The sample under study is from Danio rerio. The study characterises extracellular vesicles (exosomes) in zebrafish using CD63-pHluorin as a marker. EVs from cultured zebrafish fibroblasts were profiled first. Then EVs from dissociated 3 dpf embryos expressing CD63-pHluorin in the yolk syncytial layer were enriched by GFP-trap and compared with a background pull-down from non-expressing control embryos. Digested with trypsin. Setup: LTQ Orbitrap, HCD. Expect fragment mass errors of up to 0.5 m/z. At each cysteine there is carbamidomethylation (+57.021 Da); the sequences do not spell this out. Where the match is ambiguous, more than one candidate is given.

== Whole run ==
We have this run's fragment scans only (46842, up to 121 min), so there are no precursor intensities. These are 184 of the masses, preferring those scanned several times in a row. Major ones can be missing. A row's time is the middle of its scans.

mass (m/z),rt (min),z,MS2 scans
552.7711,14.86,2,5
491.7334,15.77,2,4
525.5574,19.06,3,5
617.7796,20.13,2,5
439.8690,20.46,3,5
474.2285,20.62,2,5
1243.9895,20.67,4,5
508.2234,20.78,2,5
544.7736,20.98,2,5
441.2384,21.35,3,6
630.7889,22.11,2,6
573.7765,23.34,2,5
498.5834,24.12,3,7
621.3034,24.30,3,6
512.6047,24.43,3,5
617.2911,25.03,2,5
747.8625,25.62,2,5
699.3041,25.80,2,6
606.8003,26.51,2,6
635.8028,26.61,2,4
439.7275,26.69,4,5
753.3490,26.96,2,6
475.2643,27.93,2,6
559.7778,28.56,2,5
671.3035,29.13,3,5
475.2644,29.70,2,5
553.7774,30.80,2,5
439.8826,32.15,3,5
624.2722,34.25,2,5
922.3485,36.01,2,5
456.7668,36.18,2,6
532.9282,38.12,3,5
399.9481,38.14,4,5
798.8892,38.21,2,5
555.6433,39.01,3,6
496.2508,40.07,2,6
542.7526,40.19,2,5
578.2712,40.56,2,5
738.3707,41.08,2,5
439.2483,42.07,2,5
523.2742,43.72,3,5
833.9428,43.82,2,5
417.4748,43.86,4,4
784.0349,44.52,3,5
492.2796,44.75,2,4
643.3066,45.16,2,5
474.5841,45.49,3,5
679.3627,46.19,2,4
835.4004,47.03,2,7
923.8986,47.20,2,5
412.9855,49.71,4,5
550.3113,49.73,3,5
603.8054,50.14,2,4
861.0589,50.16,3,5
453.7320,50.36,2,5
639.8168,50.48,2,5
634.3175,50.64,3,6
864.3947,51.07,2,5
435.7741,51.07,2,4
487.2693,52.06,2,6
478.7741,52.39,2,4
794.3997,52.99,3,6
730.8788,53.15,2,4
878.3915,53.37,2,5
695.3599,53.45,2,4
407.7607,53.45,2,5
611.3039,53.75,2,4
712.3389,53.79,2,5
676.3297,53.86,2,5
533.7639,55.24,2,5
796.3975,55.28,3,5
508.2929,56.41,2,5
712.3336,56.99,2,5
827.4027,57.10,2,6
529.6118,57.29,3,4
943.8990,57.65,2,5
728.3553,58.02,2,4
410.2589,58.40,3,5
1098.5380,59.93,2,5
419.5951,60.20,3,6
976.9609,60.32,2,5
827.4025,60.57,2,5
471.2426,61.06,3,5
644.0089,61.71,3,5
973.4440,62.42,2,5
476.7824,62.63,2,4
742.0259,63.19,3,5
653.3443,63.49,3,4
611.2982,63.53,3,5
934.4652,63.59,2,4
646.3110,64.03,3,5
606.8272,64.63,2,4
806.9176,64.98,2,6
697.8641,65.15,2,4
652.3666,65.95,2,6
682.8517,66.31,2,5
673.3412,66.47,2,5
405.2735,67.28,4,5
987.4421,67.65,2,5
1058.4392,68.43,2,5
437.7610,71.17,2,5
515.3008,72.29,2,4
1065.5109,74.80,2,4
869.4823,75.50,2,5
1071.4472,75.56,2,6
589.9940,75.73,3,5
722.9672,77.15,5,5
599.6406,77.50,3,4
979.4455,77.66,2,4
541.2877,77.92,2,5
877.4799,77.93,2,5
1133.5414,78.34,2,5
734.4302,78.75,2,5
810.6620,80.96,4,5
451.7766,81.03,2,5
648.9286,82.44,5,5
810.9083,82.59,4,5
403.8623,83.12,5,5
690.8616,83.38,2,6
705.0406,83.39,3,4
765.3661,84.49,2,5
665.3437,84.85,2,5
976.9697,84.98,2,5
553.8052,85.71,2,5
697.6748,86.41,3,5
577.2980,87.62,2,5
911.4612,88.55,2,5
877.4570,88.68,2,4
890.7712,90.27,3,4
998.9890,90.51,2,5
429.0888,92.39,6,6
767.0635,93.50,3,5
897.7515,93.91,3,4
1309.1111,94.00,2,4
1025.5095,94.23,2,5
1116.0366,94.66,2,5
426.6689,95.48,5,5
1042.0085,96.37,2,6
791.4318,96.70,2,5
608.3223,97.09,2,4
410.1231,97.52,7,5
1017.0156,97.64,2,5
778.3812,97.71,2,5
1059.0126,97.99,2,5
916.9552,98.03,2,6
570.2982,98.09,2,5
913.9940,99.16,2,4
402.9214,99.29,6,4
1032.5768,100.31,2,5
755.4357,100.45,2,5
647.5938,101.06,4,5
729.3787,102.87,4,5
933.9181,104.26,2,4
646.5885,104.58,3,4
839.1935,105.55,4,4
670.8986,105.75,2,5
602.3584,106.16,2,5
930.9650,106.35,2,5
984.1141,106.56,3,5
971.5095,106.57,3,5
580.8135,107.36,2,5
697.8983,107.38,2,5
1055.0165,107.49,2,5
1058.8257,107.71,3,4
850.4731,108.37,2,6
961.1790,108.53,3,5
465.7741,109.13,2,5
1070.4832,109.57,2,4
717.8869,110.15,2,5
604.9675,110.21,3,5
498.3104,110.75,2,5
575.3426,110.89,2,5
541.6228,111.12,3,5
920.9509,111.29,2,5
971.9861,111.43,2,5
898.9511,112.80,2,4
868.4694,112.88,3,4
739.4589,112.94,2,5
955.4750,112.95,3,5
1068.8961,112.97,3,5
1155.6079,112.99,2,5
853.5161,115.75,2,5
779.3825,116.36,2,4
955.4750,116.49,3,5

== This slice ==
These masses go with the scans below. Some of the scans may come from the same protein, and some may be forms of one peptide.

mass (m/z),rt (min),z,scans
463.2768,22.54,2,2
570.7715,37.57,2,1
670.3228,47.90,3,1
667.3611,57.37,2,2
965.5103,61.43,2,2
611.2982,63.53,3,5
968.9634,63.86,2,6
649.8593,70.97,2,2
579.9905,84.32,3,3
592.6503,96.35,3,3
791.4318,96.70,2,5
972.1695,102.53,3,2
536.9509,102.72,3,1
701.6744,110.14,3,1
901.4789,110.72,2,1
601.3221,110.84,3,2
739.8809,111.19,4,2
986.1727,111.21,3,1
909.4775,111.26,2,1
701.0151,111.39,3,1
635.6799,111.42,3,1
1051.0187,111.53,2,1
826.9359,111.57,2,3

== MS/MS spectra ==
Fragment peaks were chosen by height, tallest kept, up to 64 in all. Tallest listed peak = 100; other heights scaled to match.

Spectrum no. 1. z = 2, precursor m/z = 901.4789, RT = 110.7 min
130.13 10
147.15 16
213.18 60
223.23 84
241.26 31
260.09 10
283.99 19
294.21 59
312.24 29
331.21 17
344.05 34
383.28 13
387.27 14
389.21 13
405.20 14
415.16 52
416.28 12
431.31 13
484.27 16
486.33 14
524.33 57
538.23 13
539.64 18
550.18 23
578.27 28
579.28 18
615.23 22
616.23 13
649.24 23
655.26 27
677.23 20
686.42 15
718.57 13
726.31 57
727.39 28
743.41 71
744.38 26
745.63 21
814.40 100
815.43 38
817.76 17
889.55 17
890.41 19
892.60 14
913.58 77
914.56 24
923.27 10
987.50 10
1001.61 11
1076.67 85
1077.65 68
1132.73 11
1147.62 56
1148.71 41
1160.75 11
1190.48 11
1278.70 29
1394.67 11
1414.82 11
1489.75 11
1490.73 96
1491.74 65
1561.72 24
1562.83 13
Marked peaks: 814.40 is y_9, 1490.73 is y_15, 1076.67 is y_11, 223.23 is b_2-H2O, 913.58 is y_10, 743.41 is y_8, 1077.65 is y_11 M+1, 1491.74 is y_15 M+1, 213.18 is a_2, 294.21 is b_3-H2O, 524.33 is b_5, 726.31 is b_7, 1147.62 is y_12, 1148.71 is y_12 M+1, 815.43 is y_9 M+1, 241.26 is b_2, 1278.70 is y_13, 312.24 is b_3, 727.39 is b_7 M+1, 655.26 is b_6, 744.38 is y_8 M+1, 1561.72 is y_16, 914.56 is y_10 M+1, 615.23 is y_6, 283.99 is a_3, 889.55 is b_8, 331.21 is y_3, 147.15 is y_1, 686.42 is y_7, 892.60 is p-H2O(2+), 1562.83 is y_16 M+1, 260.09 is y_2, 130.13 is y_1-NH3
Proposed sequence: [Delta:H(2)C(2)]-ITAPDMAYVAGAANVAIK
Reliability: 85%
Other possibilities: other, probability 15%
Source protein: a variant or close relative of Vitellogenin 1 (vtg1, Q1LWN2)

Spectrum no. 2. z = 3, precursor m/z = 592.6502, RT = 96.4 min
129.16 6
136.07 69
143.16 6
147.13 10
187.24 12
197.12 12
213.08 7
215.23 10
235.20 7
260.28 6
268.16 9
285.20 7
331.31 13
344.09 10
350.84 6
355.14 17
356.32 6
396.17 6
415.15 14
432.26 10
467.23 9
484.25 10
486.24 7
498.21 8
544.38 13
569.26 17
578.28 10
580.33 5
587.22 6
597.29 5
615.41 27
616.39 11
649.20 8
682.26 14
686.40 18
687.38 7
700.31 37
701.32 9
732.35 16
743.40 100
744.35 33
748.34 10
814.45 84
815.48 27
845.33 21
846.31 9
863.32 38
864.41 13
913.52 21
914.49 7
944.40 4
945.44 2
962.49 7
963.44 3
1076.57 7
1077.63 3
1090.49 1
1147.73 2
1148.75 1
Compared with scan 1, this peptide measures about 26.01 Da lighter. The peaks in common include scan 1's y_3, y_6, y_7, y_8, y_9, y_10, y_11 and y_12. Shifted by that mass: scan 1's b_2 to 215.23, b_5 to 498.21, b_7 to 700.31, b_8 to 863.32.
Marked peaks: 743.40 is y_8, 814.45 is y_9, 136.07 is imm(Y), 863.32 is b_8, 700.31 is b_7, 744.35 is y_8 M+1, 615.41 is y_6, 845.33 is b_8-H2O, 913.52 is y_10, 686.40 is y_7, 682.26 is b_7-H2O, 331.31 is y_3, 864.41 is b_8 M+1, 544.38 is y_5, 197.12 is b_2-H2O, 616.39 is y_6 M+1, 147.13 is y_1, 432.26 is b_8(2+), 215.23 is b_2, 268.16 is b_3-H2O, 701.32 is b_7 M+1, 846.31 is b_8-H2O M+1, 498.21 is b_5, 962.49 is b_9, 914.49 is y_10 M+1, 1076.57 is y_11, 687.38 is y_7 M+1, 260.28 is y_2, 129.16 is y_1-H2O, 597.29 is y_6-H2O, 944.40 is b_9-H2O, 1077.63 is y_11 M+1, 963.44 is b_9 M+1, 1147.73 is y_12, 945.44 is b_9-H2O M+1, 1148.75 is y_12 M+1, 1090.49 is b_11
Proposed sequence: ITAPDMAYVAGAANVAIK
Reliability: 99%
Other possibilities: none close
Source protein: a variant or close relative of Vitellogenin 1 (vtg1, Q1LWN2)

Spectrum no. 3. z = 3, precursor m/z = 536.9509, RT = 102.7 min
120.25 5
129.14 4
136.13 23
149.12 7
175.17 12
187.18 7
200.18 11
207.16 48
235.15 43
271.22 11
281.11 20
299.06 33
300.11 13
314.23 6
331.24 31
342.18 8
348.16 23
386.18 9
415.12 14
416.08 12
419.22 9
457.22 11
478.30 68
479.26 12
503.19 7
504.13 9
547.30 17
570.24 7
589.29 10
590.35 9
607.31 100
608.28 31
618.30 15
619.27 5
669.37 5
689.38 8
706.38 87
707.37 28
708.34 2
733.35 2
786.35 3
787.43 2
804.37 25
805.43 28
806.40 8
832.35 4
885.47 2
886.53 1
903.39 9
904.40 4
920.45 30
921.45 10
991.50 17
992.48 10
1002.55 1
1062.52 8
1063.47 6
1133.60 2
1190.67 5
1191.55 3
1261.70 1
Marked peaks: 607.31 is y_5, 706.38 is y_6, 478.30 is y_4, 207.16 is a_2, 235.15 is b_2, 331.24 is y_3, 608.28 is y_5 M+1, 920.45 is y_8, 707.37 is y_6 M+1, 805.43 is y_7, 804.37 is b_9, 136.13 is imm(Y), 348.16 is b_3, 991.50 is y_9, 547.30 is b_6, 618.30 is b_7, 175.17 is y_1, 479.26 is y_4 M+1, 921.45 is y_8 M+1, 992.48 is y_9 M+1, 589.29 is y_5-H2O, 903.39 is b_10, 419.22 is b_4, 1062.52 is y_10, 806.40 is y_7 M+1, 314.23 is y_3-NH3, 1063.47 is y_10 M+1, 619.27 is b_7 M+1, 120.25 is imm(F), 1190.67 is y_12, 904.40 is b_10 M+1, 786.35 is b_9-H2O, 1191.55 is y_12 M+1, 885.47 is b_10-H2O, 1133.60 is y_11, 886.53 is b_10-H2O M+1, 1002.55 is b_11, 1261.70 is y_13
Proposed sequence: AYLAGAAADVVEFGVR
Reliability: 99%
Other possibilities: none close
Source protein: a variant or close relative of Vitellogenin 1 (vtg1, Q1LWN2)

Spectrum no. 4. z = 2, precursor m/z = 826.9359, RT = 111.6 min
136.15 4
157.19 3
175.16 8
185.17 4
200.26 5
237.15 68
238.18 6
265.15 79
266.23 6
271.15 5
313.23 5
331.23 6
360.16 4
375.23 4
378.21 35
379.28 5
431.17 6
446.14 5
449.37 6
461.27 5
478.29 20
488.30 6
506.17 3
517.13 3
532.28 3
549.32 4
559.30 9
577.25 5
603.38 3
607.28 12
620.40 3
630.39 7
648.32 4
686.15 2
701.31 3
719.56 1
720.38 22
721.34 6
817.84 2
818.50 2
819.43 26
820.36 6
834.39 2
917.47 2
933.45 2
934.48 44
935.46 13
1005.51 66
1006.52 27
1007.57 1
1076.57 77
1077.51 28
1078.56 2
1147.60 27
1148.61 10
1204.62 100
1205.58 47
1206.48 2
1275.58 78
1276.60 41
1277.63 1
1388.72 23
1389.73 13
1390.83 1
Marked peaks: 1204.62 is y_12, 265.15 is b_2, 1275.58 is y_13, 1076.57 is y_10, 237.15 is a_2, 1005.51 is y_9, 1205.58 is y_12 M+1, 934.48 is y_8, 1276.60 is y_13 M+1, 378.21 is b_3, 1077.51 is y_10 M+1, 1006.52 is y_9 M+1, 1147.60 is y_11, 819.43 is y_7, 1388.72 is y_14, 720.38 is y_6, 478.29 is y_4, 1389.73 is y_14 M+1, 935.46 is y_8 M+1, 607.28 is y_5, 1148.61 is y_11 M+1, 559.30 is b_6-H2O, 175.16 is y_1, 630.39 is b_7-H2O, 721.34 is y_6 M+1, 488.30 is b_5-H2O, 820.36 is y_7 M+1, 449.37 is b_4, 331.23 is y_3, 431.17 is b_4-H2O, 577.25 is b_6, 379.28 is b_3 M+1, 313.23 is y_3-H2O, 461.27 is y_4-NH3, 136.15 is imm(Y), 360.16 is b_3-H2O, 648.32 is b_7, 549.32 is a_6, 157.19 is y_1-H2O, 506.17 is b_5, 701.31 is b_8-H2O, 620.40 is a_7, 933.45 is b_10, 834.39 is b_9, 917.47 is y_8-NH3
Proposed sequence: TYLAGAAADVIEFGVR
Reliability: 99%
Other possibilities: none close
Source protein: a variant or close relative of Vitellogenin 1 (vtg1, Q1LWN2)

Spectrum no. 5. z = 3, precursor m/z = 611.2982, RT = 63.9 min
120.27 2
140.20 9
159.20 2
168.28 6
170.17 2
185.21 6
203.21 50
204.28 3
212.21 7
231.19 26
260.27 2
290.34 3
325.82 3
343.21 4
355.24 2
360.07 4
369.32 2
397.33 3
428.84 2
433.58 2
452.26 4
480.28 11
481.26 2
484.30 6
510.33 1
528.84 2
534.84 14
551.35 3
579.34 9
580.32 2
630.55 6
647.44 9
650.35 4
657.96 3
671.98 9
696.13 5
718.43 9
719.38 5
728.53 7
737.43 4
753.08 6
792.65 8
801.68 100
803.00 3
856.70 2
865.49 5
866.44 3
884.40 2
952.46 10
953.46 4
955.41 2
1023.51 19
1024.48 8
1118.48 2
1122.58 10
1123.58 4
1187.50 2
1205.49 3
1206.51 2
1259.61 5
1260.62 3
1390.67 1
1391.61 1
Marked peaks: 801.68 is y_14(2+), 203.21 is a_2, 231.19 is b_2, 1023.51 is y_9, 534.84 is y_14(3+), 1122.58 is y_10, 952.46 is y_8, 647.44 is y_5, 718.43 is y_6, 1024.48 is y_9 M+1, 630.55 is y_11(2+), 753.08 is y_13(2+), 719.38 is y_6 M+1, 696.13 is y_12(2+), 1259.61 is y_11, 865.49 is y_7, 953.46 is y_8 M+1, 1123.58 is y_10 M+1, 397.33 is y_3, 866.44 is y_7 M+1, 1260.62 is y_11 M+1, 260.27 is y_2, 1390.67 is y_12, 1391.61 is y_12 M+1
Proposed sequence: TEPNMHVASFAYSHIK
Reliability: 99%
Other possibilities: none close
Source protein: a variant or close relative of Vitellogenin 1 (vtg1, Q1LWN2)

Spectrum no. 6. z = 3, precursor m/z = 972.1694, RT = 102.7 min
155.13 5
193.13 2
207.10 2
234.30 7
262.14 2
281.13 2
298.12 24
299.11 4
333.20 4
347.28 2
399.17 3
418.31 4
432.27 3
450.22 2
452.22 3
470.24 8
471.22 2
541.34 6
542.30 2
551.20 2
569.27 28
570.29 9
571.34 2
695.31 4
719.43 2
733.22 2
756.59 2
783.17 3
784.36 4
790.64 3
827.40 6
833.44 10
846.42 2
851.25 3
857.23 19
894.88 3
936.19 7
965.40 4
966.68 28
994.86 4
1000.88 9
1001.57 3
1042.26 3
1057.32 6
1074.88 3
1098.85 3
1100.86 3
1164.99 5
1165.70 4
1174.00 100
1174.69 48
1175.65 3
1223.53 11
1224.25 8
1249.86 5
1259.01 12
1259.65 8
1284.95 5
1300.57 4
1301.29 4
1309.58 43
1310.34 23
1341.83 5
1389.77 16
Marked peaks: 1174.00 is y_21(2+), 1309.58 is y_24(2+) or a_12, 569.27 is b_5, 298.12 is b_2, 1259.01 is y_23(2+), 1223.53 is y_22(2+), 833.44 is b_22(3+) or y_23-H2O(3+), 570.29 is b_5 M+1, 470.24 is b_4, 234.30 is y_2, 418.31 is y_4, 1042.26 is b_18(2+), 399.17 is b_3, 452.22 is b_4-H2O, 719.43 is y_7, 347.28 is y_3, 471.22 is b_4 M+1
Proposed sequence: HCTAVPTCPAELLRPIHEIATEAISK
Reliability: 99%
Other possibilities: none close
Source protein: a variant or close relative of Vitellogenin 1 (vtg1, Q1LWN2)

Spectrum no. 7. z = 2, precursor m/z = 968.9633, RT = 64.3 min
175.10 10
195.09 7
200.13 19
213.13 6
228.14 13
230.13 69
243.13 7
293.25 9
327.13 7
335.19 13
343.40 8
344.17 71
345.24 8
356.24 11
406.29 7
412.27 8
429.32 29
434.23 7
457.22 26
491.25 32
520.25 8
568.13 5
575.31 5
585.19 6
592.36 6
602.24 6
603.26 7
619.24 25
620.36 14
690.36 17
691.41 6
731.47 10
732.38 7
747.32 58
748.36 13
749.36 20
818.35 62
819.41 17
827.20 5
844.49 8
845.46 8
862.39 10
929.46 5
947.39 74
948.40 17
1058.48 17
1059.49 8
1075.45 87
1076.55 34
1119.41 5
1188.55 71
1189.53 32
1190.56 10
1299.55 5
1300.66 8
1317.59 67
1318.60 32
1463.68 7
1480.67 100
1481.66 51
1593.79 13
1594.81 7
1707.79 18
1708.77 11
Marked peaks: 1480.67 is y_13, 1075.45 is y_10, 947.39 is y_9, 1188.55 is y_11, 344.17 is b_3, 230.13 is b_2, 1317.59 is y_12, 818.35 is y_8, 747.32 is y_7, 1481.66 is y_13 M+1, 1076.55 is y_10 M+1, 491.25 is y_4, 1189.53 is y_11 M+1, 429.32 is a_4, 457.22 is b_4, 619.24 is y_5, 749.36 is b_6, 1707.79 is y_15, 819.41 is y_8 M+1, 948.40 is y_9 M+1, 1058.48 is y_10-NH3, 690.36 is y_6, 335.19 is y_2, 748.36 is y_7 M+1, 1593.79 is y_14, 1708.77 is y_15 M+1, 862.39 is b_7, 1190.56 is b_10, 175.10 is y_1, 845.46 is b_7-NH3 or y_15-H2O(2+), 844.49 is b_7-H2O, 1059.49 is y_10-NH3 M+1, 434.23 is y_3, 603.26 is b_5-NH3, 1463.68 is y_13-NH3, 327.13 is b_3-NH3, 1594.81 is y_14 M+1, 592.36 is a_5, 691.41 is y_6 M+1, 213.13 is b_2-NH3, 929.46 is y_9-H2O, 1119.41 is b_9, 1299.55 is y_12-H2O
Proposed sequence: TQNIYELQEAGAQGVCR
Reliability: 99%
Other possibilities: none close
Source protein: a variant or close relative of Vitellogenin 1 (vtg1, Q1LWN2)

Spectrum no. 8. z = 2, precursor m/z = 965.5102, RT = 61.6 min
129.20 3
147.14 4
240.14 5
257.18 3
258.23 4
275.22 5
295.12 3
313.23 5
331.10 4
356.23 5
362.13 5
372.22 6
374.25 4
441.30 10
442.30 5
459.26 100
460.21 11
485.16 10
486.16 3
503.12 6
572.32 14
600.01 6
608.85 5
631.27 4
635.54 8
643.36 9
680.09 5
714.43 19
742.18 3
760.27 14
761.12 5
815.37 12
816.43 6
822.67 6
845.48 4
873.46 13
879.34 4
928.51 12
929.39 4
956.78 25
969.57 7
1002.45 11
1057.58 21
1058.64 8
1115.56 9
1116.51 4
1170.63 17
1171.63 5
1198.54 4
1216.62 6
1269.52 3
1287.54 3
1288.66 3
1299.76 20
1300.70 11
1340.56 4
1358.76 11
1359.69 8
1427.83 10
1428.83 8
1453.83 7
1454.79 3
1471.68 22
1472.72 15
Marked peaks: 459.26 is y_4, 956.78 is p-H2O(2+), 1471.68 is b_14, 1057.58 is y_10, 1299.76 is y_12, 714.43 is y_7, 1170.63 is y_11, 1472.72 is b_14 M+1, 572.32 is y_5, 760.27 is b_7, 873.46 is b_8, 815.37 is y_8, 928.51 is y_9, 1358.76 is b_13, 1002.45 is b_9, 460.21 is y_4 M+1, 1300.70 is y_12 M+1, 1427.83 is y_13, 485.16 is b_5-H2O, 441.30 is y_4-H2O, 643.36 is y_6, 1115.56 is b_10, 1359.69 is b_13 M+1, 1058.64 is y_10 M+1, 1428.83 is y_13 M+1, 1453.83 is b_14-H2O, 503.12 is b_5, 1216.62 is b_11, 822.67 is y_15(2+), 816.43 is y_8 M+1, 761.12 is b_7 M+1, 1171.63 is y_11 M+1, 362.13 is y_3, 356.23 is b_4-H2O, 275.22 is y_2, 258.23 is y_2-NH3, 374.25 is b_4, 1116.51 is b_10 M+1, 929.39 is y_9 M+1, 1340.56 is b_13-H2O, 631.27 is b_6, 845.48 is a_8, 147.14 is y_1, 1198.54 is b_11-H2O, 1288.66 is b_12 M+1, 1287.54 is b_12, 1269.52 is b_12-H2O, 257.18 is y_2-H2O, 742.18 is b_7-H2O
Proposed sequence: ATNSEKEIELTAALPSQK
Reliability: 99%
Other possibilities: none close
Source protein: a variant or close relative of Vitellogenin 1 (vtg1, Q1LWN2)

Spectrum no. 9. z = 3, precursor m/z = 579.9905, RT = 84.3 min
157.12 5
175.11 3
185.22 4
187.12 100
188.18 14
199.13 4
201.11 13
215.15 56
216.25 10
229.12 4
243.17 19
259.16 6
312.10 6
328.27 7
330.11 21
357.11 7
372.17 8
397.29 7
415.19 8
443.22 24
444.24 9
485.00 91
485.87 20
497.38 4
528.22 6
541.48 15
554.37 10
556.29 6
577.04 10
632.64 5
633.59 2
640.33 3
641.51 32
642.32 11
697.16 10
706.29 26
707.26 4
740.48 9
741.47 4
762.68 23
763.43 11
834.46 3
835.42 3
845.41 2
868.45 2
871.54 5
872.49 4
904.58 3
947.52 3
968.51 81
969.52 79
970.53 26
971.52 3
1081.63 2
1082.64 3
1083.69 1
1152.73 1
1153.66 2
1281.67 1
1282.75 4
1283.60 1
Marked peaks: 187.12 is a_2, 485.00 is y_9(2+), 968.51 is y_9, 215.15 is b_2, 641.51 is y_12(2+) or y_6, 706.29 is y_13(2+), 762.68 is y_14(2+), 541.48 is y_10(2+), 201.11 is y_3(2+), 554.37 is y_5, 577.04 is y_11(2+), 740.48 is y_7, 328.27 is b_3, 871.54 is y_8, 157.12 is y_1-H2O, 741.47 is y_7 M+1, 497.38 is y_4, 175.11 is y_1, 1081.63 is y_10, 1281.67 is y_12, 1152.73 is y_11
Proposed sequence: TIIEEAIPMVSGPKPR
Reliability: 99%
Other possibilities: none close
Source protein: a variant or close relative of Vitellogenin 1 (vtg1, Q1LWN2)

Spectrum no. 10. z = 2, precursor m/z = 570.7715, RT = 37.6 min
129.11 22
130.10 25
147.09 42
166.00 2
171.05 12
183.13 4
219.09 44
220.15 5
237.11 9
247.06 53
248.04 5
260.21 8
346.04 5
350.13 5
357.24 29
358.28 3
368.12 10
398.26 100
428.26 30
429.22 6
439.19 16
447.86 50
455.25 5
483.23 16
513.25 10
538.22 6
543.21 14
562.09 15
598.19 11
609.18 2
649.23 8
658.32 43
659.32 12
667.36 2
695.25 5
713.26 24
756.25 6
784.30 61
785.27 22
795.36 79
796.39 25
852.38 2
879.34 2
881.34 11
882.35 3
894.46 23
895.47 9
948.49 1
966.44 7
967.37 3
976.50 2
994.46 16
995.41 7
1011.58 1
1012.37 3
Marked peaks: 398.26 is y_7(2+), 795.36 is y_7, 784.30 is b_7, 247.06 is b_2, 447.86 is y_8(2+), 219.09 is a_2, 658.32 is y_6, 147.09 is y_1, 428.26 is y_4, 357.24 is y_3, 796.39 is y_7 M+1, 130.10 is y_1-NH3, 713.26 is b_6, 894.46 is y_8, 785.27 is b_7 M+1, 129.11 is y_1-H2O, 483.23 is b_4, 994.46 is b_9, 562.09 is p-H2O(2+), 543.21 is y_5, 659.32 is y_6 M+1, 598.19 is b_5, 881.34 is b_8, 513.25 is y_9(2+), 895.47 is y_8 M+1, 260.21 is y_2, 966.44 is a_9, 995.41 is b_9 M+1, 756.25 is a_7, 429.22 is y_4 M+1, 455.25 is a_4, 346.04 is b_3, 695.25 is b_6-H2O, 358.28 is y_3 M+1, 882.35 is b_8 M+1, 976.50 is b_9-H2O
Proposed sequence: DMVHDDAPLK
Reliability: 99%
Other possibilities: none close
Source protein: a variant or close relative of Vitellogenin 1 (vtg1, Q1LWN2)

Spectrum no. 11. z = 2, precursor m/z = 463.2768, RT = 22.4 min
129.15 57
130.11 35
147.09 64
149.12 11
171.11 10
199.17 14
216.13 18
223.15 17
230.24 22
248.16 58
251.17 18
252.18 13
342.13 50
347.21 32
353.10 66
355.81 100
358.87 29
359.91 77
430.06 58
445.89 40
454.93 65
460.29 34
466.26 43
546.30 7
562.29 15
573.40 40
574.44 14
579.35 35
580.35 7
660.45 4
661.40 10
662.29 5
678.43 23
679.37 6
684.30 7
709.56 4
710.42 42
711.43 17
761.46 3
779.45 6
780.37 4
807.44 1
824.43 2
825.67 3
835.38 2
Marked peaks: 355.81 is y_6(2+), 353.10 is b_3, 147.09 is y_1, 248.16 is y_2, 129.15 is y_1-H2O, 466.26 is b_4, 710.42 is y_6, 573.40 is y_5, 579.35 is b_5, 460.29 is y_4, 347.21 is y_3, 678.43 is b_6, 230.24 is y_2-H2O, 216.13 is b_2, 711.43 is y_6 M+1, 562.29 is b_5-NH3, 574.44 is y_5 M+1, 199.17 is b_2-NH3, 661.40 is b_6-NH3, 580.35 is b_5 M+1, 679.37 is b_6 M+1, 779.45 is b_7, 662.29 is b_6-NH3 M+1, 660.45 is b_6-H2O, 780.37 is b_7 M+1, 761.46 is b_7-H2O, 807.44 is y_7-NH3
Proposed sequence: TNHIIVTK
Reliability: 99%
Other possibilities: none close
Source protein: a variant or close relative of Vitellogenin 1 (vtg1, Q1LWN2)

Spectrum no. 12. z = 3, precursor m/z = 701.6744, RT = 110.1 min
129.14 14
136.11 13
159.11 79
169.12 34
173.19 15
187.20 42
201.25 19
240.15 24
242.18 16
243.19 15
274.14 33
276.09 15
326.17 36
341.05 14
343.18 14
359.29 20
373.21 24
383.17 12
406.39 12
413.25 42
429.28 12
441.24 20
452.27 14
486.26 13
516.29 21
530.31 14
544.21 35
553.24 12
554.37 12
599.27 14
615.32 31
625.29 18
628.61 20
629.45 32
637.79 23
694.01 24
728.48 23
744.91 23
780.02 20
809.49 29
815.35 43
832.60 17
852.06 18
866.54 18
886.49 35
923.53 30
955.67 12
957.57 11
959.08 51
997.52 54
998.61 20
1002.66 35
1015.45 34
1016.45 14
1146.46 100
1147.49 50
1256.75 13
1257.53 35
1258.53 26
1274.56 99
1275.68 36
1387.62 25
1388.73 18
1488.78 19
Marked peaks: 1146.46 is y_10, 1274.56 is y_11, 159.11 is a_2, 959.08 is y_17(2+), 1147.49 is y_10 M+1, 815.35 is y_7, 413.25 is y_3, 187.20 is b_2 or b_4(2+), 1275.68 is y_11 M+1, 544.21 is y_4, 1002.66 is y_18(2+), 886.49 is y_8, 169.12 is b_2-H2O, 1015.45 is y_9, 615.32 is y_5 or b_6, 923.53 is y_16(2+), 809.49 is y_14(2+), 1387.62 is y_12, 240.15 is b_3-H2O, 373.21 is b_4, 637.79 is y_11(2+), 744.91 is y_13(2+) or b_14(2+), 728.48 is y_6, 1488.78 is y_13 or b_14, 1388.73 is y_12 M+1, 276.09 is y_2, 1016.45 is y_9 M+1, 129.14 is y_1-H2O, 486.26 is b_5, 383.17 is y_10(3+), 957.57 is b_9
Proposed sequence: VSADLETIQMT[Formyl]ASLAMHEK
Reliability: 90%
Other possibilities: none close
Source protein: a variant or close relative of Vitellogenin 1 (vtg1, Q1LWN2)

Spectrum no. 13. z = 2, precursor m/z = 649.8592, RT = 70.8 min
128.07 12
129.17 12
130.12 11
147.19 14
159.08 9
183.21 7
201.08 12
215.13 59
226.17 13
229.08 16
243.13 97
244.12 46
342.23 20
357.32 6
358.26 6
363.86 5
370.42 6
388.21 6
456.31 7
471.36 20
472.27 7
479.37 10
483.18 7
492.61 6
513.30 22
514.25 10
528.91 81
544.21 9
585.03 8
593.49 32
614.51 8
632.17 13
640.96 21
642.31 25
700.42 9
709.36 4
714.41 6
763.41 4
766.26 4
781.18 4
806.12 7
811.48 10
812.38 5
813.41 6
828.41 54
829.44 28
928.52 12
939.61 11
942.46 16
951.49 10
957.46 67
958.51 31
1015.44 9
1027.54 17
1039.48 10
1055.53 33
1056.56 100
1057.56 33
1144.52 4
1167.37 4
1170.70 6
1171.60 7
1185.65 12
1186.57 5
Marked peaks: 1056.56 is y_8, 243.13 is b_2, 528.91 is y_8(2+), 957.46 is y_7, 215.13 is a_2, 828.41 is y_6, 1055.53 is b_8, 1057.56 is y_8 M+1, 593.49 is y_9(2+), 958.51 is y_7 M+1, 829.44 is y_6 M+1, 642.31 is y_5, 513.30 is y_4, 640.96 is p-H2O(2+), 342.23 is b_3, 471.36 is b_4, 1027.54 is a_8, 942.46 is b_7, 147.19 is y_1, 226.17 is y_2-H2O, 1185.65 is y_9, 479.37 is y_7(2+), 1039.48 is y_8-NH3, 811.48 is y_6-NH3, 514.25 is y_4 M+1, 159.08 is imm(W), 472.27 is b_4 M+1, 357.32 is y_3, 1186.57 is y_9 M+1, 812.38 is y_6-NH3 M+1
Proposed sequence: LEVEWERLPK
Reliability: 99%
Other possibilities: none close
Source protein: a variant or close relative of Vitellogenin 1 (vtg1, Q1LWN2)

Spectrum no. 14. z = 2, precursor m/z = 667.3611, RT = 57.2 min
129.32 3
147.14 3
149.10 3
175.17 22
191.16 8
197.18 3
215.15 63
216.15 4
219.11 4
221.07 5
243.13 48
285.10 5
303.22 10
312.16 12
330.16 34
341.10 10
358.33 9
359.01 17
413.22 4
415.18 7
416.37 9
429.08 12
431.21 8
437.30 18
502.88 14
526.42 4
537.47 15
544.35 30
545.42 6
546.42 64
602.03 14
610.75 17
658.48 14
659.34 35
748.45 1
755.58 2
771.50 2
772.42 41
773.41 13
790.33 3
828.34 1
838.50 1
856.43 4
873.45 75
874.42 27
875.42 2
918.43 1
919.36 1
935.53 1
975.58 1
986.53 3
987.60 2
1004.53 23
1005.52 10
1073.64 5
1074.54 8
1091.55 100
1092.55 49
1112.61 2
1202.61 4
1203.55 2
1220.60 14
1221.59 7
Marked peaks: 1091.55 is y_9, 873.45 is y_7, 546.42 is y_9(2+), 215.15 is a_2, 1092.55 is y_9 M+1, 243.13 is b_2, 772.42 is y_6, 659.34 is y_5, 330.16 is b_3, 544.35 is y_4, 874.42 is y_7 M+1, 1004.53 is y_8, 175.17 is y_1, 437.30 is y_7(2+), 610.75 is y_10(2+), 537.47 is y_9-H2O(2+), 602.03 is y_10-H2O(2+), 658.48 is p-H2O(2+), 502.88 is y_8(2+), 1220.60 is y_10, 773.41 is y_6 M+1, 312.16 is b_3-H2O, 1005.52 is y_8 M+1, 303.22 is y_2, 416.37 is y_3, 1074.54 is y_9-NH3, 1221.59 is y_10 M+1, 545.42 is y_4 M+1, 1073.64 is y_9-H2O, 285.10 is y_2-H2O, 856.43 is y_7-NH3, 526.42 is y_4-H2O, 1202.61 is y_10-H2O, 790.33 is b_7, 986.53 is y_8-H2O, 918.43 is b_8
Proposed sequence: LESMTLDQLKR
Reliability: 99%
Other possibilities: none close
Source protein: a variant or close relative of Vitellogenin 1 (vtg1, Q1LWN2)

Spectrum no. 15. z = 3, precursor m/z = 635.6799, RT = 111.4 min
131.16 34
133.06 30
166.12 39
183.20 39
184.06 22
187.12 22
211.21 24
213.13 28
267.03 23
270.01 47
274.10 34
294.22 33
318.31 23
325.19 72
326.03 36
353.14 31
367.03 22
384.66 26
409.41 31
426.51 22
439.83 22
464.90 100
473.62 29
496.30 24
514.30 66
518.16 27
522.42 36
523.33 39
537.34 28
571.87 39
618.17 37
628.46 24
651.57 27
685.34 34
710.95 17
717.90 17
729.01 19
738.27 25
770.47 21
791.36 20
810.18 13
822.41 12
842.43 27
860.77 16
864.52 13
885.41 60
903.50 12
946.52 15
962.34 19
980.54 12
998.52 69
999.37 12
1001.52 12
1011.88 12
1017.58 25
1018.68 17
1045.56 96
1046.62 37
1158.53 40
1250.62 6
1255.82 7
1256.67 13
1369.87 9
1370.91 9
Marked peaks: 464.90 is b_8-H2O(2+), 1045.56 is b_9, 514.30 is b_9-H2O(2+), 523.33 is b_9(2+), 571.87 is b_10(2+), 166.12 is y_1, 1046.62 is b_9 M+1, 522.42 is b_4, 685.34 is b_12(2+), 473.62 is b_8(2+), 842.43 is y_8-H2O, 518.16 is y_5-H2O, 628.46 is b_11(2+), 267.03 is y_2, 318.31 is b_5(2+), 367.03 is b_6(2+), 791.36 is b_14(2+), 946.52 is b_8, 1370.91 is b_12 M+1, 1369.87 is b_12, 1255.82 is b_11
Proposed sequence: RDIHLPITVPINPDGTF
Reliability: 99%
Other possibilities: none close
Source protein: a variant or close relative of Vitellogenin 1 (vtg1, Q1LWN2)

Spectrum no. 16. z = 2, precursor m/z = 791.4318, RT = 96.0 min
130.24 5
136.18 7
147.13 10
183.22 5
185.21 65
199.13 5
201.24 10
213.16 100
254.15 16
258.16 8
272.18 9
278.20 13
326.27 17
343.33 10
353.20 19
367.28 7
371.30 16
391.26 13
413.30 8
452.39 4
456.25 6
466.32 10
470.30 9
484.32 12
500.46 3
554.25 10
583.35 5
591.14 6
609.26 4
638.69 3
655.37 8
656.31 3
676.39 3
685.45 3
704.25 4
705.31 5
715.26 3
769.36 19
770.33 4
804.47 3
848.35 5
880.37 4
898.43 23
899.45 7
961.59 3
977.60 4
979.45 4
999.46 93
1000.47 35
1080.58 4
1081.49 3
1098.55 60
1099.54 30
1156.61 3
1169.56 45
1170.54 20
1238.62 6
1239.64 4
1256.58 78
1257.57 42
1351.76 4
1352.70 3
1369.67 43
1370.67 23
Marked peaks: 213.16 is b_2, 999.46 is y_8, 1256.58 is y_11, 185.21 is a_2, 1098.55 is y_9, 1169.56 is y_10, 1369.67 is y_12, 1257.57 is y_11 M+1, 1000.47 is y_8 M+1, 1099.54 is y_9 M+1, 898.43 is y_7, 1370.67 is y_12 M+1, 1170.54 is y_10 M+1, 769.36 is y_6, 326.27 is b_3, 391.26 is y_3, 278.20 is y_2, 484.32 is b_5, 147.13 is y_1, 554.25 is y_4, 466.32 is b_5-H2O, 655.37 is y_5, 413.30 is b_4, 899.45 is y_7 M+1, 136.18 is imm(Y), 1238.62 is y_11-H2O, 456.25 is a_5, 583.35 is b_6, 1080.58 is y_9-H2O, 1351.76 is y_12-H2O, 880.37 is y_7-H2O, 770.33 is y_6 M+1, 676.39 is y_12-H2O(2+), 656.31 is y_5 M+1, 685.45 is y_12(2+), 500.46 is y_8(2+)
Proposed sequence: VLLSAVTENTYLMK
Reliability: 99%
Other possibilities: none close
Source protein: a variant or close relative of Vitellogenin 1 (vtg1, Q1LWN2)

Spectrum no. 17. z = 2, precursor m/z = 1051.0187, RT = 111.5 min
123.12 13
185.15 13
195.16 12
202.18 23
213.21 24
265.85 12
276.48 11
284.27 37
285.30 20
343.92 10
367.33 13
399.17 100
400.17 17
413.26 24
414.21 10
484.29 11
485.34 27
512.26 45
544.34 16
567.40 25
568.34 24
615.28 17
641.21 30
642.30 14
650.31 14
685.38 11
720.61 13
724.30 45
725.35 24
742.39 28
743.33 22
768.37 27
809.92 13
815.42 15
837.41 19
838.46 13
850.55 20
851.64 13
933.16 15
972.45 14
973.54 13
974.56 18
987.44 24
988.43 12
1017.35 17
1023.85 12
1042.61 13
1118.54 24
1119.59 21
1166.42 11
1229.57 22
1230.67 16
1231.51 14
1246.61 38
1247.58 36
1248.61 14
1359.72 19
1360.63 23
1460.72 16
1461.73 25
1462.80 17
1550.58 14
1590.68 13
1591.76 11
Compared with scan 12, this peptide measures about 1.98 Da lighter. Shared peaks include scan 12's y_3, y_4 and y_7.
Marked peaks: 399.17 is b_4, 724.30 is b_7-H2O, 512.26 is b_5, 1246.61 is y_11, 284.27 is b_3, 1247.58 is y_11 M+1, 641.21 is b_6, 742.39 is b_7, 725.35 is b_7-H2O M+1, 1118.54 is y_10, 213.21 is b_2, 987.44 is y_9, 413.26 is y_3, 1229.57 is y_11-NH3, 1119.59 is y_10 M+1, 837.41 is b_8-H2O, 1359.72 is y_12, 615.28 is y_5, 400.17 is b_4 M+1, 1460.72 is y_13, 544.34 is y_4, 1230.67 is y_11-NH3 M+1, 815.42 is y_7, 642.30 is b_6 M+1, 838.46 is b_8-H2O M+1, 185.15 is a_2, 988.43 is y_9 M+1, 195.16 is b_2-H2O, 484.29 is a_5
Proposed sequence: [Delta:H(2)C(2)]-VSADLETIQMTASLAMHEK
Reliability: 90%
Other possibilities: none close
Source protein: a variant or close relative of Vitellogenin 1 (vtg1, Q1LWN2)

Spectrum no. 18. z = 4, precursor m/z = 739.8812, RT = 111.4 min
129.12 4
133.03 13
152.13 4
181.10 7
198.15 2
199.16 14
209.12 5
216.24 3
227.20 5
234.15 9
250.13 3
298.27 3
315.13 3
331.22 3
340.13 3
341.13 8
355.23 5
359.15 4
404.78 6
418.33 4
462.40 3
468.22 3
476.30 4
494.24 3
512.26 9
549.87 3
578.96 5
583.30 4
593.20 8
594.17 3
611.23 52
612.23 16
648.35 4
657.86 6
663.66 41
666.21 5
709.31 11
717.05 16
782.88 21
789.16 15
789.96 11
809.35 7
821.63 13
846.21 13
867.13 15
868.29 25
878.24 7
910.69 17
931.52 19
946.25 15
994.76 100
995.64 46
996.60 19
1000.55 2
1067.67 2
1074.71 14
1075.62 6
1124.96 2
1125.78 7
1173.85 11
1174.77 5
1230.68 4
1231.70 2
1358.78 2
Against scan 6, the neutral mass is about 42.01 Da heavier. Shared peaks include that scan's y_2, y_4 and y_21(2+). Moved by the same mass: scan 6's b_2 to 340.13, b_4 to 512.26, b_5 to 611.23.
Marked peaks: 994.76 is y_18(2+), 611.23 is b_5, 663.66 is y_18(3+), 782.88 is y_21(3+), 910.69 is y_16(2+), 612.23 is b_5 M+1, 717.05 is y_19(3+), 946.25 is y_17(2+), 1074.71 is y_19(2+), 846.21 is y_15(2+), 709.31 is b_18(3+), 1173.85 is y_21(2+), 512.26 is b_4, 234.15 is y_2, 593.20 is b_5-H2O, 809.35 is b_7, 129.12 is y_1-H2O, 152.13 is a_1, 648.35 is y_6, 418.33 is y_4, 216.24 is y_2-H2O, 340.13 is b_2, 494.24 is b_4-H2O, 594.17 is b_5-H2O M+1, 549.87 is y_10(2+), 1124.96 is y_20(2+)
Proposed sequence: [Acetyl]-HCTAVPTCPAELLRPIHEIATEAISK
Reliability: 80%
Other possibilities: other, probability 20%
Source protein: a variant or close relative of Vitellogenin 1 (vtg1, Q1LWN2), if the peptide is right

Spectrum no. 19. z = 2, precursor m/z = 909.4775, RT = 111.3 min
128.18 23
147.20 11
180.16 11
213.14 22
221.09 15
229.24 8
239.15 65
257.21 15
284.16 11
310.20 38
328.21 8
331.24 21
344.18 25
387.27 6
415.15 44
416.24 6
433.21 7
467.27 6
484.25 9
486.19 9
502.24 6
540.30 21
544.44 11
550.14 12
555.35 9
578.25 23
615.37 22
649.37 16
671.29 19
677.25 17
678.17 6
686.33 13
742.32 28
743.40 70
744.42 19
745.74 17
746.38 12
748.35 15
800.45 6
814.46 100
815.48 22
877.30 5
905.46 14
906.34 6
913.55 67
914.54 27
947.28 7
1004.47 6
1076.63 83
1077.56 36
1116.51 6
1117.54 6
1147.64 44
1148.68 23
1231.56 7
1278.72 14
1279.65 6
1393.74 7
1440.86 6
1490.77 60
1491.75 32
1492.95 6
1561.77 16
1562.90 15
Compared with scan 2, the neutral mass is about 42.01 Da heavier. The peaks in common include scan 2's y_5, y_6, y_7, y_8, y_9, y_10, y_11 and y_12. Moved by the same mass: scan 2's b_2 to 257.21, b_5 to 540.30, b_7 to 742.32, b_8 to 905.46, b_9 to 1004.47.
Marked peaks: 814.46 is y_9, 1076.63 is y_11, 743.40 is y_8, 913.55 is y_10, 239.15 is b_2-H2O, 1490.77 is y_15, 1147.64 is y_12, 310.20 is b_3-H2O, 1077.56 is y_11 M+1, 1491.75 is y_15 M+1, 742.32 is b_7, 914.54 is y_10 M+1, 128.18 is a_1, 1148.68 is y_12 M+1, 815.48 is y_9 M+1, 615.37 is y_6, 331.24 is y_3, 540.30 is b_5, 744.42 is y_8 M+1, 671.29 is b_6, 745.74 is y_15(2+), 1561.77 is y_16, 257.21 is b_2, 1562.90 is y_16 M+1, 1278.72 is y_13, 905.46 is b_8, 686.33 is y_7, 147.20 is y_1, 544.44 is y_5, 328.21 is b_3, 229.24 is a_2, 1393.74 is y_14, 906.34 is b_8 M+1, 1279.65 is y_13 M+1, 1004.47 is b_9, 877.30 is a_8
Proposed sequence: [Acetyl]-ITAPDMAYVAGAANVAIK
Reliability: 75%
Other possibilities: other, probability 25%
Source protein: a variant or close relative of Vitellogenin 1 (vtg1, Q1LWN2), if the peptide is right

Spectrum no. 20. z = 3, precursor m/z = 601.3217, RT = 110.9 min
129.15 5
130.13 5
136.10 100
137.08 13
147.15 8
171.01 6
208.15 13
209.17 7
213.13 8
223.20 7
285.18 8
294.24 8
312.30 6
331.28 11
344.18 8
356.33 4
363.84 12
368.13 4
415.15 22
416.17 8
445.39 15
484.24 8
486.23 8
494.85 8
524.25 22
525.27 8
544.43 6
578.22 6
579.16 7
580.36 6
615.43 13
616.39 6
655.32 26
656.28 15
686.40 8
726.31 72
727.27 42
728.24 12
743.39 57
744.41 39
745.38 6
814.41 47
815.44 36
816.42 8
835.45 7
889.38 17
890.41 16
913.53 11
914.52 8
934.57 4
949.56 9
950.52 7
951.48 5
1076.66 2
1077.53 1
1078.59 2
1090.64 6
The same neutral mass as scan 1, in a different charge state and at about the same time. The peaks in common include that scan's y_1, y_3, y_6, y_7, y_8, y_9, y_10 and y_11.
Marked peaks: 136.10 is imm(Y), 726.31 is b_7, 743.39 is y_8, 814.41 is y_9, 727.27 is b_7 M+1, 655.32 is b_6, 524.25 is b_5, 889.38 is b_8, 445.39 is b_8(2+), 615.43 is y_6, 363.84 is b_7(2+), 913.53 is y_10, 331.28 is y_3, 494.85 is b_9(2+), 147.15 is y_1, 344.18 is y_7(2+), 914.52 is y_10 M+1, 294.24 is b_3-H2O, 686.40 is y_7, 213.13 is a_2, 525.27 is b_5 M+1, 223.20 is b_2-H2O, 312.30 is b_3, 616.39 is y_6 M+1, 544.43 is y_5, 130.13 is y_1-NH3, 129.15 is y_1-H2O, 1076.66 is y_11, 1077.53 is y_11 M+1
Proposed sequence: [Delta:H(2)C(2)]-ITAPDMAYVAGAANVAIK
Reliability: 85%
Other possibilities: other, probability 15%
Source protein: a variant or close relative of Vitellogenin 1 (vtg1, Q1LWN2)

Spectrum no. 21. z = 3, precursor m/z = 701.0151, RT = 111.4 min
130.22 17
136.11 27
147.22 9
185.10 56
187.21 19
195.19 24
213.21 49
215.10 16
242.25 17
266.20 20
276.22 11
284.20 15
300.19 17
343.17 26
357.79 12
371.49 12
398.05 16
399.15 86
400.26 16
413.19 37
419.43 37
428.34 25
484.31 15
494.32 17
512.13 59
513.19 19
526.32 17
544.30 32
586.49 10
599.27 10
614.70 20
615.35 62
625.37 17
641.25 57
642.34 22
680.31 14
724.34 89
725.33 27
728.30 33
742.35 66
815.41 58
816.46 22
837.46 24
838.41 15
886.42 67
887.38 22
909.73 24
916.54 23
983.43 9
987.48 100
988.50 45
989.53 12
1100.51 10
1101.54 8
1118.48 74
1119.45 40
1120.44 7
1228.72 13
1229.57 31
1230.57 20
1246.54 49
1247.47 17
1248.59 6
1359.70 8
Same neutral mass as scan 17, in a different charge state and at about the same time. The peaks in common include that scan's y_3, y_4, y_5, y_7, y_9, y_10, y_11 and y_12.
Marked peaks: 987.48 is y_9, 724.34 is b_7-H2O, 399.15 is b_4, 1118.48 is y_10, 886.42 is y_8, 742.35 is b_7, 615.35 is y_5, 512.13 is b_5, 815.41 is y_7, 641.25 is b_6, 185.10 is a_2, 1246.54 is y_11, 213.21 is b_2, 1119.45 is y_10 M+1, 413.19 is y_3, 728.30 is y_6, 544.30 is y_4, 725.33 is b_7-H2O M+1, 428.34 is b_8(2+), 837.46 is b_8-H2O, 195.19 is b_2-H2O, 909.73 is y_16(2+), 887.38 is y_8 M+1, 642.34 is b_6 M+1, 816.46 is y_7 M+1, 266.20 is b_3-H2O, 513.19 is b_5 M+1, 1247.47 is y_11 M+1, 494.32 is y_9(2+) or b_5-H2O, 400.26 is b_4 M+1, 838.41 is b_8-H2O M+1, 284.20 is b_3, 680.31 is y_12(2+), 276.22 is y_2, 1100.51 is y_10-H2O, 599.27 is b_11-H2O(2+), 983.43 is b_9, 147.22 is y_1, 1359.70 is y_12, 1101.54 is y_10-H2O M+1
Proposed sequence: [Delta:H(2)C(2)]-VSADLETIQMTASLAMHEK
Reliability: 90%
Other possibilities: none close
Source protein: a variant or close relative of Vitellogenin 1 (vtg1, Q1LWN2)

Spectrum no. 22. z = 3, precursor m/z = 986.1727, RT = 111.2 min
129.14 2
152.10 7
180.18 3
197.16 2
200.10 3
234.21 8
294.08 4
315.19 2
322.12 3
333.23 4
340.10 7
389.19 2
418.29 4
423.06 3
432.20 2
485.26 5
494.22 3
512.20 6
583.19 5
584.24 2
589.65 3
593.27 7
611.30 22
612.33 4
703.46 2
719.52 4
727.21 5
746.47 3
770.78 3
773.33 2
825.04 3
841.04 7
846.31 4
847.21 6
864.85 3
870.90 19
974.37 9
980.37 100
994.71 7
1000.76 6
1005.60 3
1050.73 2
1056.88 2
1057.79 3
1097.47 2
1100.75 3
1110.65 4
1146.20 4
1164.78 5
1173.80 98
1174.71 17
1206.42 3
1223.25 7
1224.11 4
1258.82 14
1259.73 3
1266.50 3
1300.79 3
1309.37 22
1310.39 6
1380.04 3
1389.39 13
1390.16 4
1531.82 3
Against scan 6, this peptide measures about 42.01 Da heavier. The peaks in common include that scan's y_2, y_4, y_7, y_21(2+), y_22(2+) and y_23(2+). Moved by the same mass: scan 6's b_2 to 340.10, b_4 to 512.20, b_5 to 611.30.
Marked peaks: 980.37 is p-H2O(3+), 1173.80 is y_21(2+), 1309.37 is y_24(2+), 611.30 is b_5, 870.90 is b_23(3+), 1258.82 is y_23(2+), 1389.39 is y_25(2+), 234.21 is y_2, 1223.25 is y_22(2+), 152.10 is a_1, 340.10 is b_2, 593.27 is b_5-H2O, 994.71 is y_18(2+), 512.20 is b_4, 485.26 is b_8(2+), 719.52 is y_7, 418.29 is y_4, 612.33 is b_5 M+1, 322.12 is b_2-H2O, 825.04 is b_14(2+), 1266.50 is b_11, 494.22 is b_4-H2O, 180.18 is b_1, 129.14 is y_1-H2O
Proposed sequence: [Acetyl]-HCTAVPTCPAELLRPIHEIATEAISK
Reliability: 85%
Other possibilities: other, probability 15%
Source protein: a variant or close relative of Vitellogenin 1 (vtg1, Q1LWN2)

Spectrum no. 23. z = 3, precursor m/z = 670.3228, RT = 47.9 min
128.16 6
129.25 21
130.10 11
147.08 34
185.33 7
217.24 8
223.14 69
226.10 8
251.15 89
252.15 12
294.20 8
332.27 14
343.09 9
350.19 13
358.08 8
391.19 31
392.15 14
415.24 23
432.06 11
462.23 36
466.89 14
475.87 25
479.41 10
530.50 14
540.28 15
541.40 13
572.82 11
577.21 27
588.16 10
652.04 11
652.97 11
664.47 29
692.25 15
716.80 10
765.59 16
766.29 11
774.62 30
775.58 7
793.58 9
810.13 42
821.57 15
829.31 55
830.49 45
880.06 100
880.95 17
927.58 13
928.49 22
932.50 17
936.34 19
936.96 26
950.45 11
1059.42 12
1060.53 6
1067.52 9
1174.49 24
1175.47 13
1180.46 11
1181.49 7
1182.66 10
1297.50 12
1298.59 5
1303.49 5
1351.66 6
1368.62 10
Marked peaks: 880.06 is y_15(2+), 251.15 is b_2, 223.14 is a_2, 829.31 is y_7, 810.13 is b_14(2+), 462.23 is y_4, 147.08 is y_1, 391.19 is y_3, 774.62 is b_13(2+), 664.47 is p-H2O(3+), 577.21 is y_5, 475.87 is b_8(2+), 1174.49 is y_10, 415.24 is y_7(2+), 928.49 is y_8, 936.34 is y_16(2+), 821.57 is y_14-H2O(2+), 692.25 is y_6, 540.28 is b_14(3+), 466.89 is b_8-H2O(2+) or y_12-H2O(3+), 530.50 is y_9(2+), 332.27 is b_3-H2O, 350.19 is b_3, 1175.47 is y_10 M+1, 927.58 is y_16-H2O(2+), 1059.42 is y_9, 572.82 is b_15(3+), 652.04 is y_11(2+), 950.45 is b_8, 1180.46 is b_10, 588.16 is y_10(2+), 716.80 is b_12(2+), 294.20 is y_2, 1181.49 is b_10 M+1, 1060.53 is y_9 M+1
Proposed sequence: HLVENNKDMVHDDAPFK
Reliability: 99%
Other possibilities: none close
Source protein: a variant or close relative of Vitellogenin 1 (vtg1, Q1LWN2)

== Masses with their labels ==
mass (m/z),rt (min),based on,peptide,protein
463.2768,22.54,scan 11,TNHIIVTK,a variant or close relative of vtg1
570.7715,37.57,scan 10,DMVHDDAPLK,a variant or close relative of vtg1
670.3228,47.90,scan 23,HLVENNKDMVHDDAPFK,a variant or close relative of vtg1
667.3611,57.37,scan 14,LESMTLDQLKR,a variant or close relative of vtg1
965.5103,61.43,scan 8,ATNSEKEIELTAALPSQK,a variant or close relative of vtg1
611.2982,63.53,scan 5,TEPNMHVASFAYSHIK,a variant or close relative of vtg1
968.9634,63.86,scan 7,TQNIYELQEAGAQGVCR,a variant or close relative of vtg1
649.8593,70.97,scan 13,LEVEWERLPK,a variant or close relative of vtg1
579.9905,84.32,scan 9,TIIEEAIPMVSGPKPR,a variant or close relative of vtg1
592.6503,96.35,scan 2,ITAPDMAYVAGAANVAIK,a variant or close relative of vtg1
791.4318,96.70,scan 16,VLLSAVTENTYLMK,a variant or close relative of vtg1
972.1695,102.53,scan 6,HCTAVPTCPAELLRPIHEIATEAISK,a variant or close relative of vtg1
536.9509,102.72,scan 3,AYLAGAAADVVEFGVR,a variant or close relative of vtg1
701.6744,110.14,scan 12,VSADLETIQMT[Formyl]ASLAMHEK,a variant or close relative of vtg1
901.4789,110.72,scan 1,[Delta:H(2)C(2)]-ITAPDMAYVAGAANVAIK,a variant or close relative of vtg1
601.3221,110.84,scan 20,[Delta:H(2)C(2)]-ITAPDMAYVAGAANVAIK,a variant or close relative of vtg1
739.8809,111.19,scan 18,[Acetyl]-HCTAVPTCPAELLRPIHEIATEAISK (uncertain),"a variant or close relative of vtg1, if the peptide is right"
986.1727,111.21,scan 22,[Acetyl]-HCTAVPTCPAELLRPIHEIATEAISK,a variant or close relative of vtg1
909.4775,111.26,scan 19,[Acetyl]-ITAPDMAYVAGAANVAIK (uncertain),"a variant or close relative of vtg1, if the peptide is right"
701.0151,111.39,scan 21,[Delta:H(2)C(2)]-VSADLETIQMTASLAMHEK,a variant or close relative of vtg1
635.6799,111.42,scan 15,RDIHLPITVPINPDGTF,a variant or close relative of vtg1
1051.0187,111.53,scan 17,[Delta:H(2)C(2)]-VSADLETIQMTASLAMHEK,a variant or close relative of vtg1
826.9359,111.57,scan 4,TYLAGAAADVIEFGVR,a variant or close relative of vtg1

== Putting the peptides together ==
- Scans 1, 2, 3, 4, 5, 6, 7, 8, 9, 10, 11, 12, 13, 14, 15, 16, 17, 20, 21, 22 and 23: 16 peptides of Vitellogenin 1 (vtg1, Q1LWN2) or of its close relatives. Scans 18 and 19 may belong here too.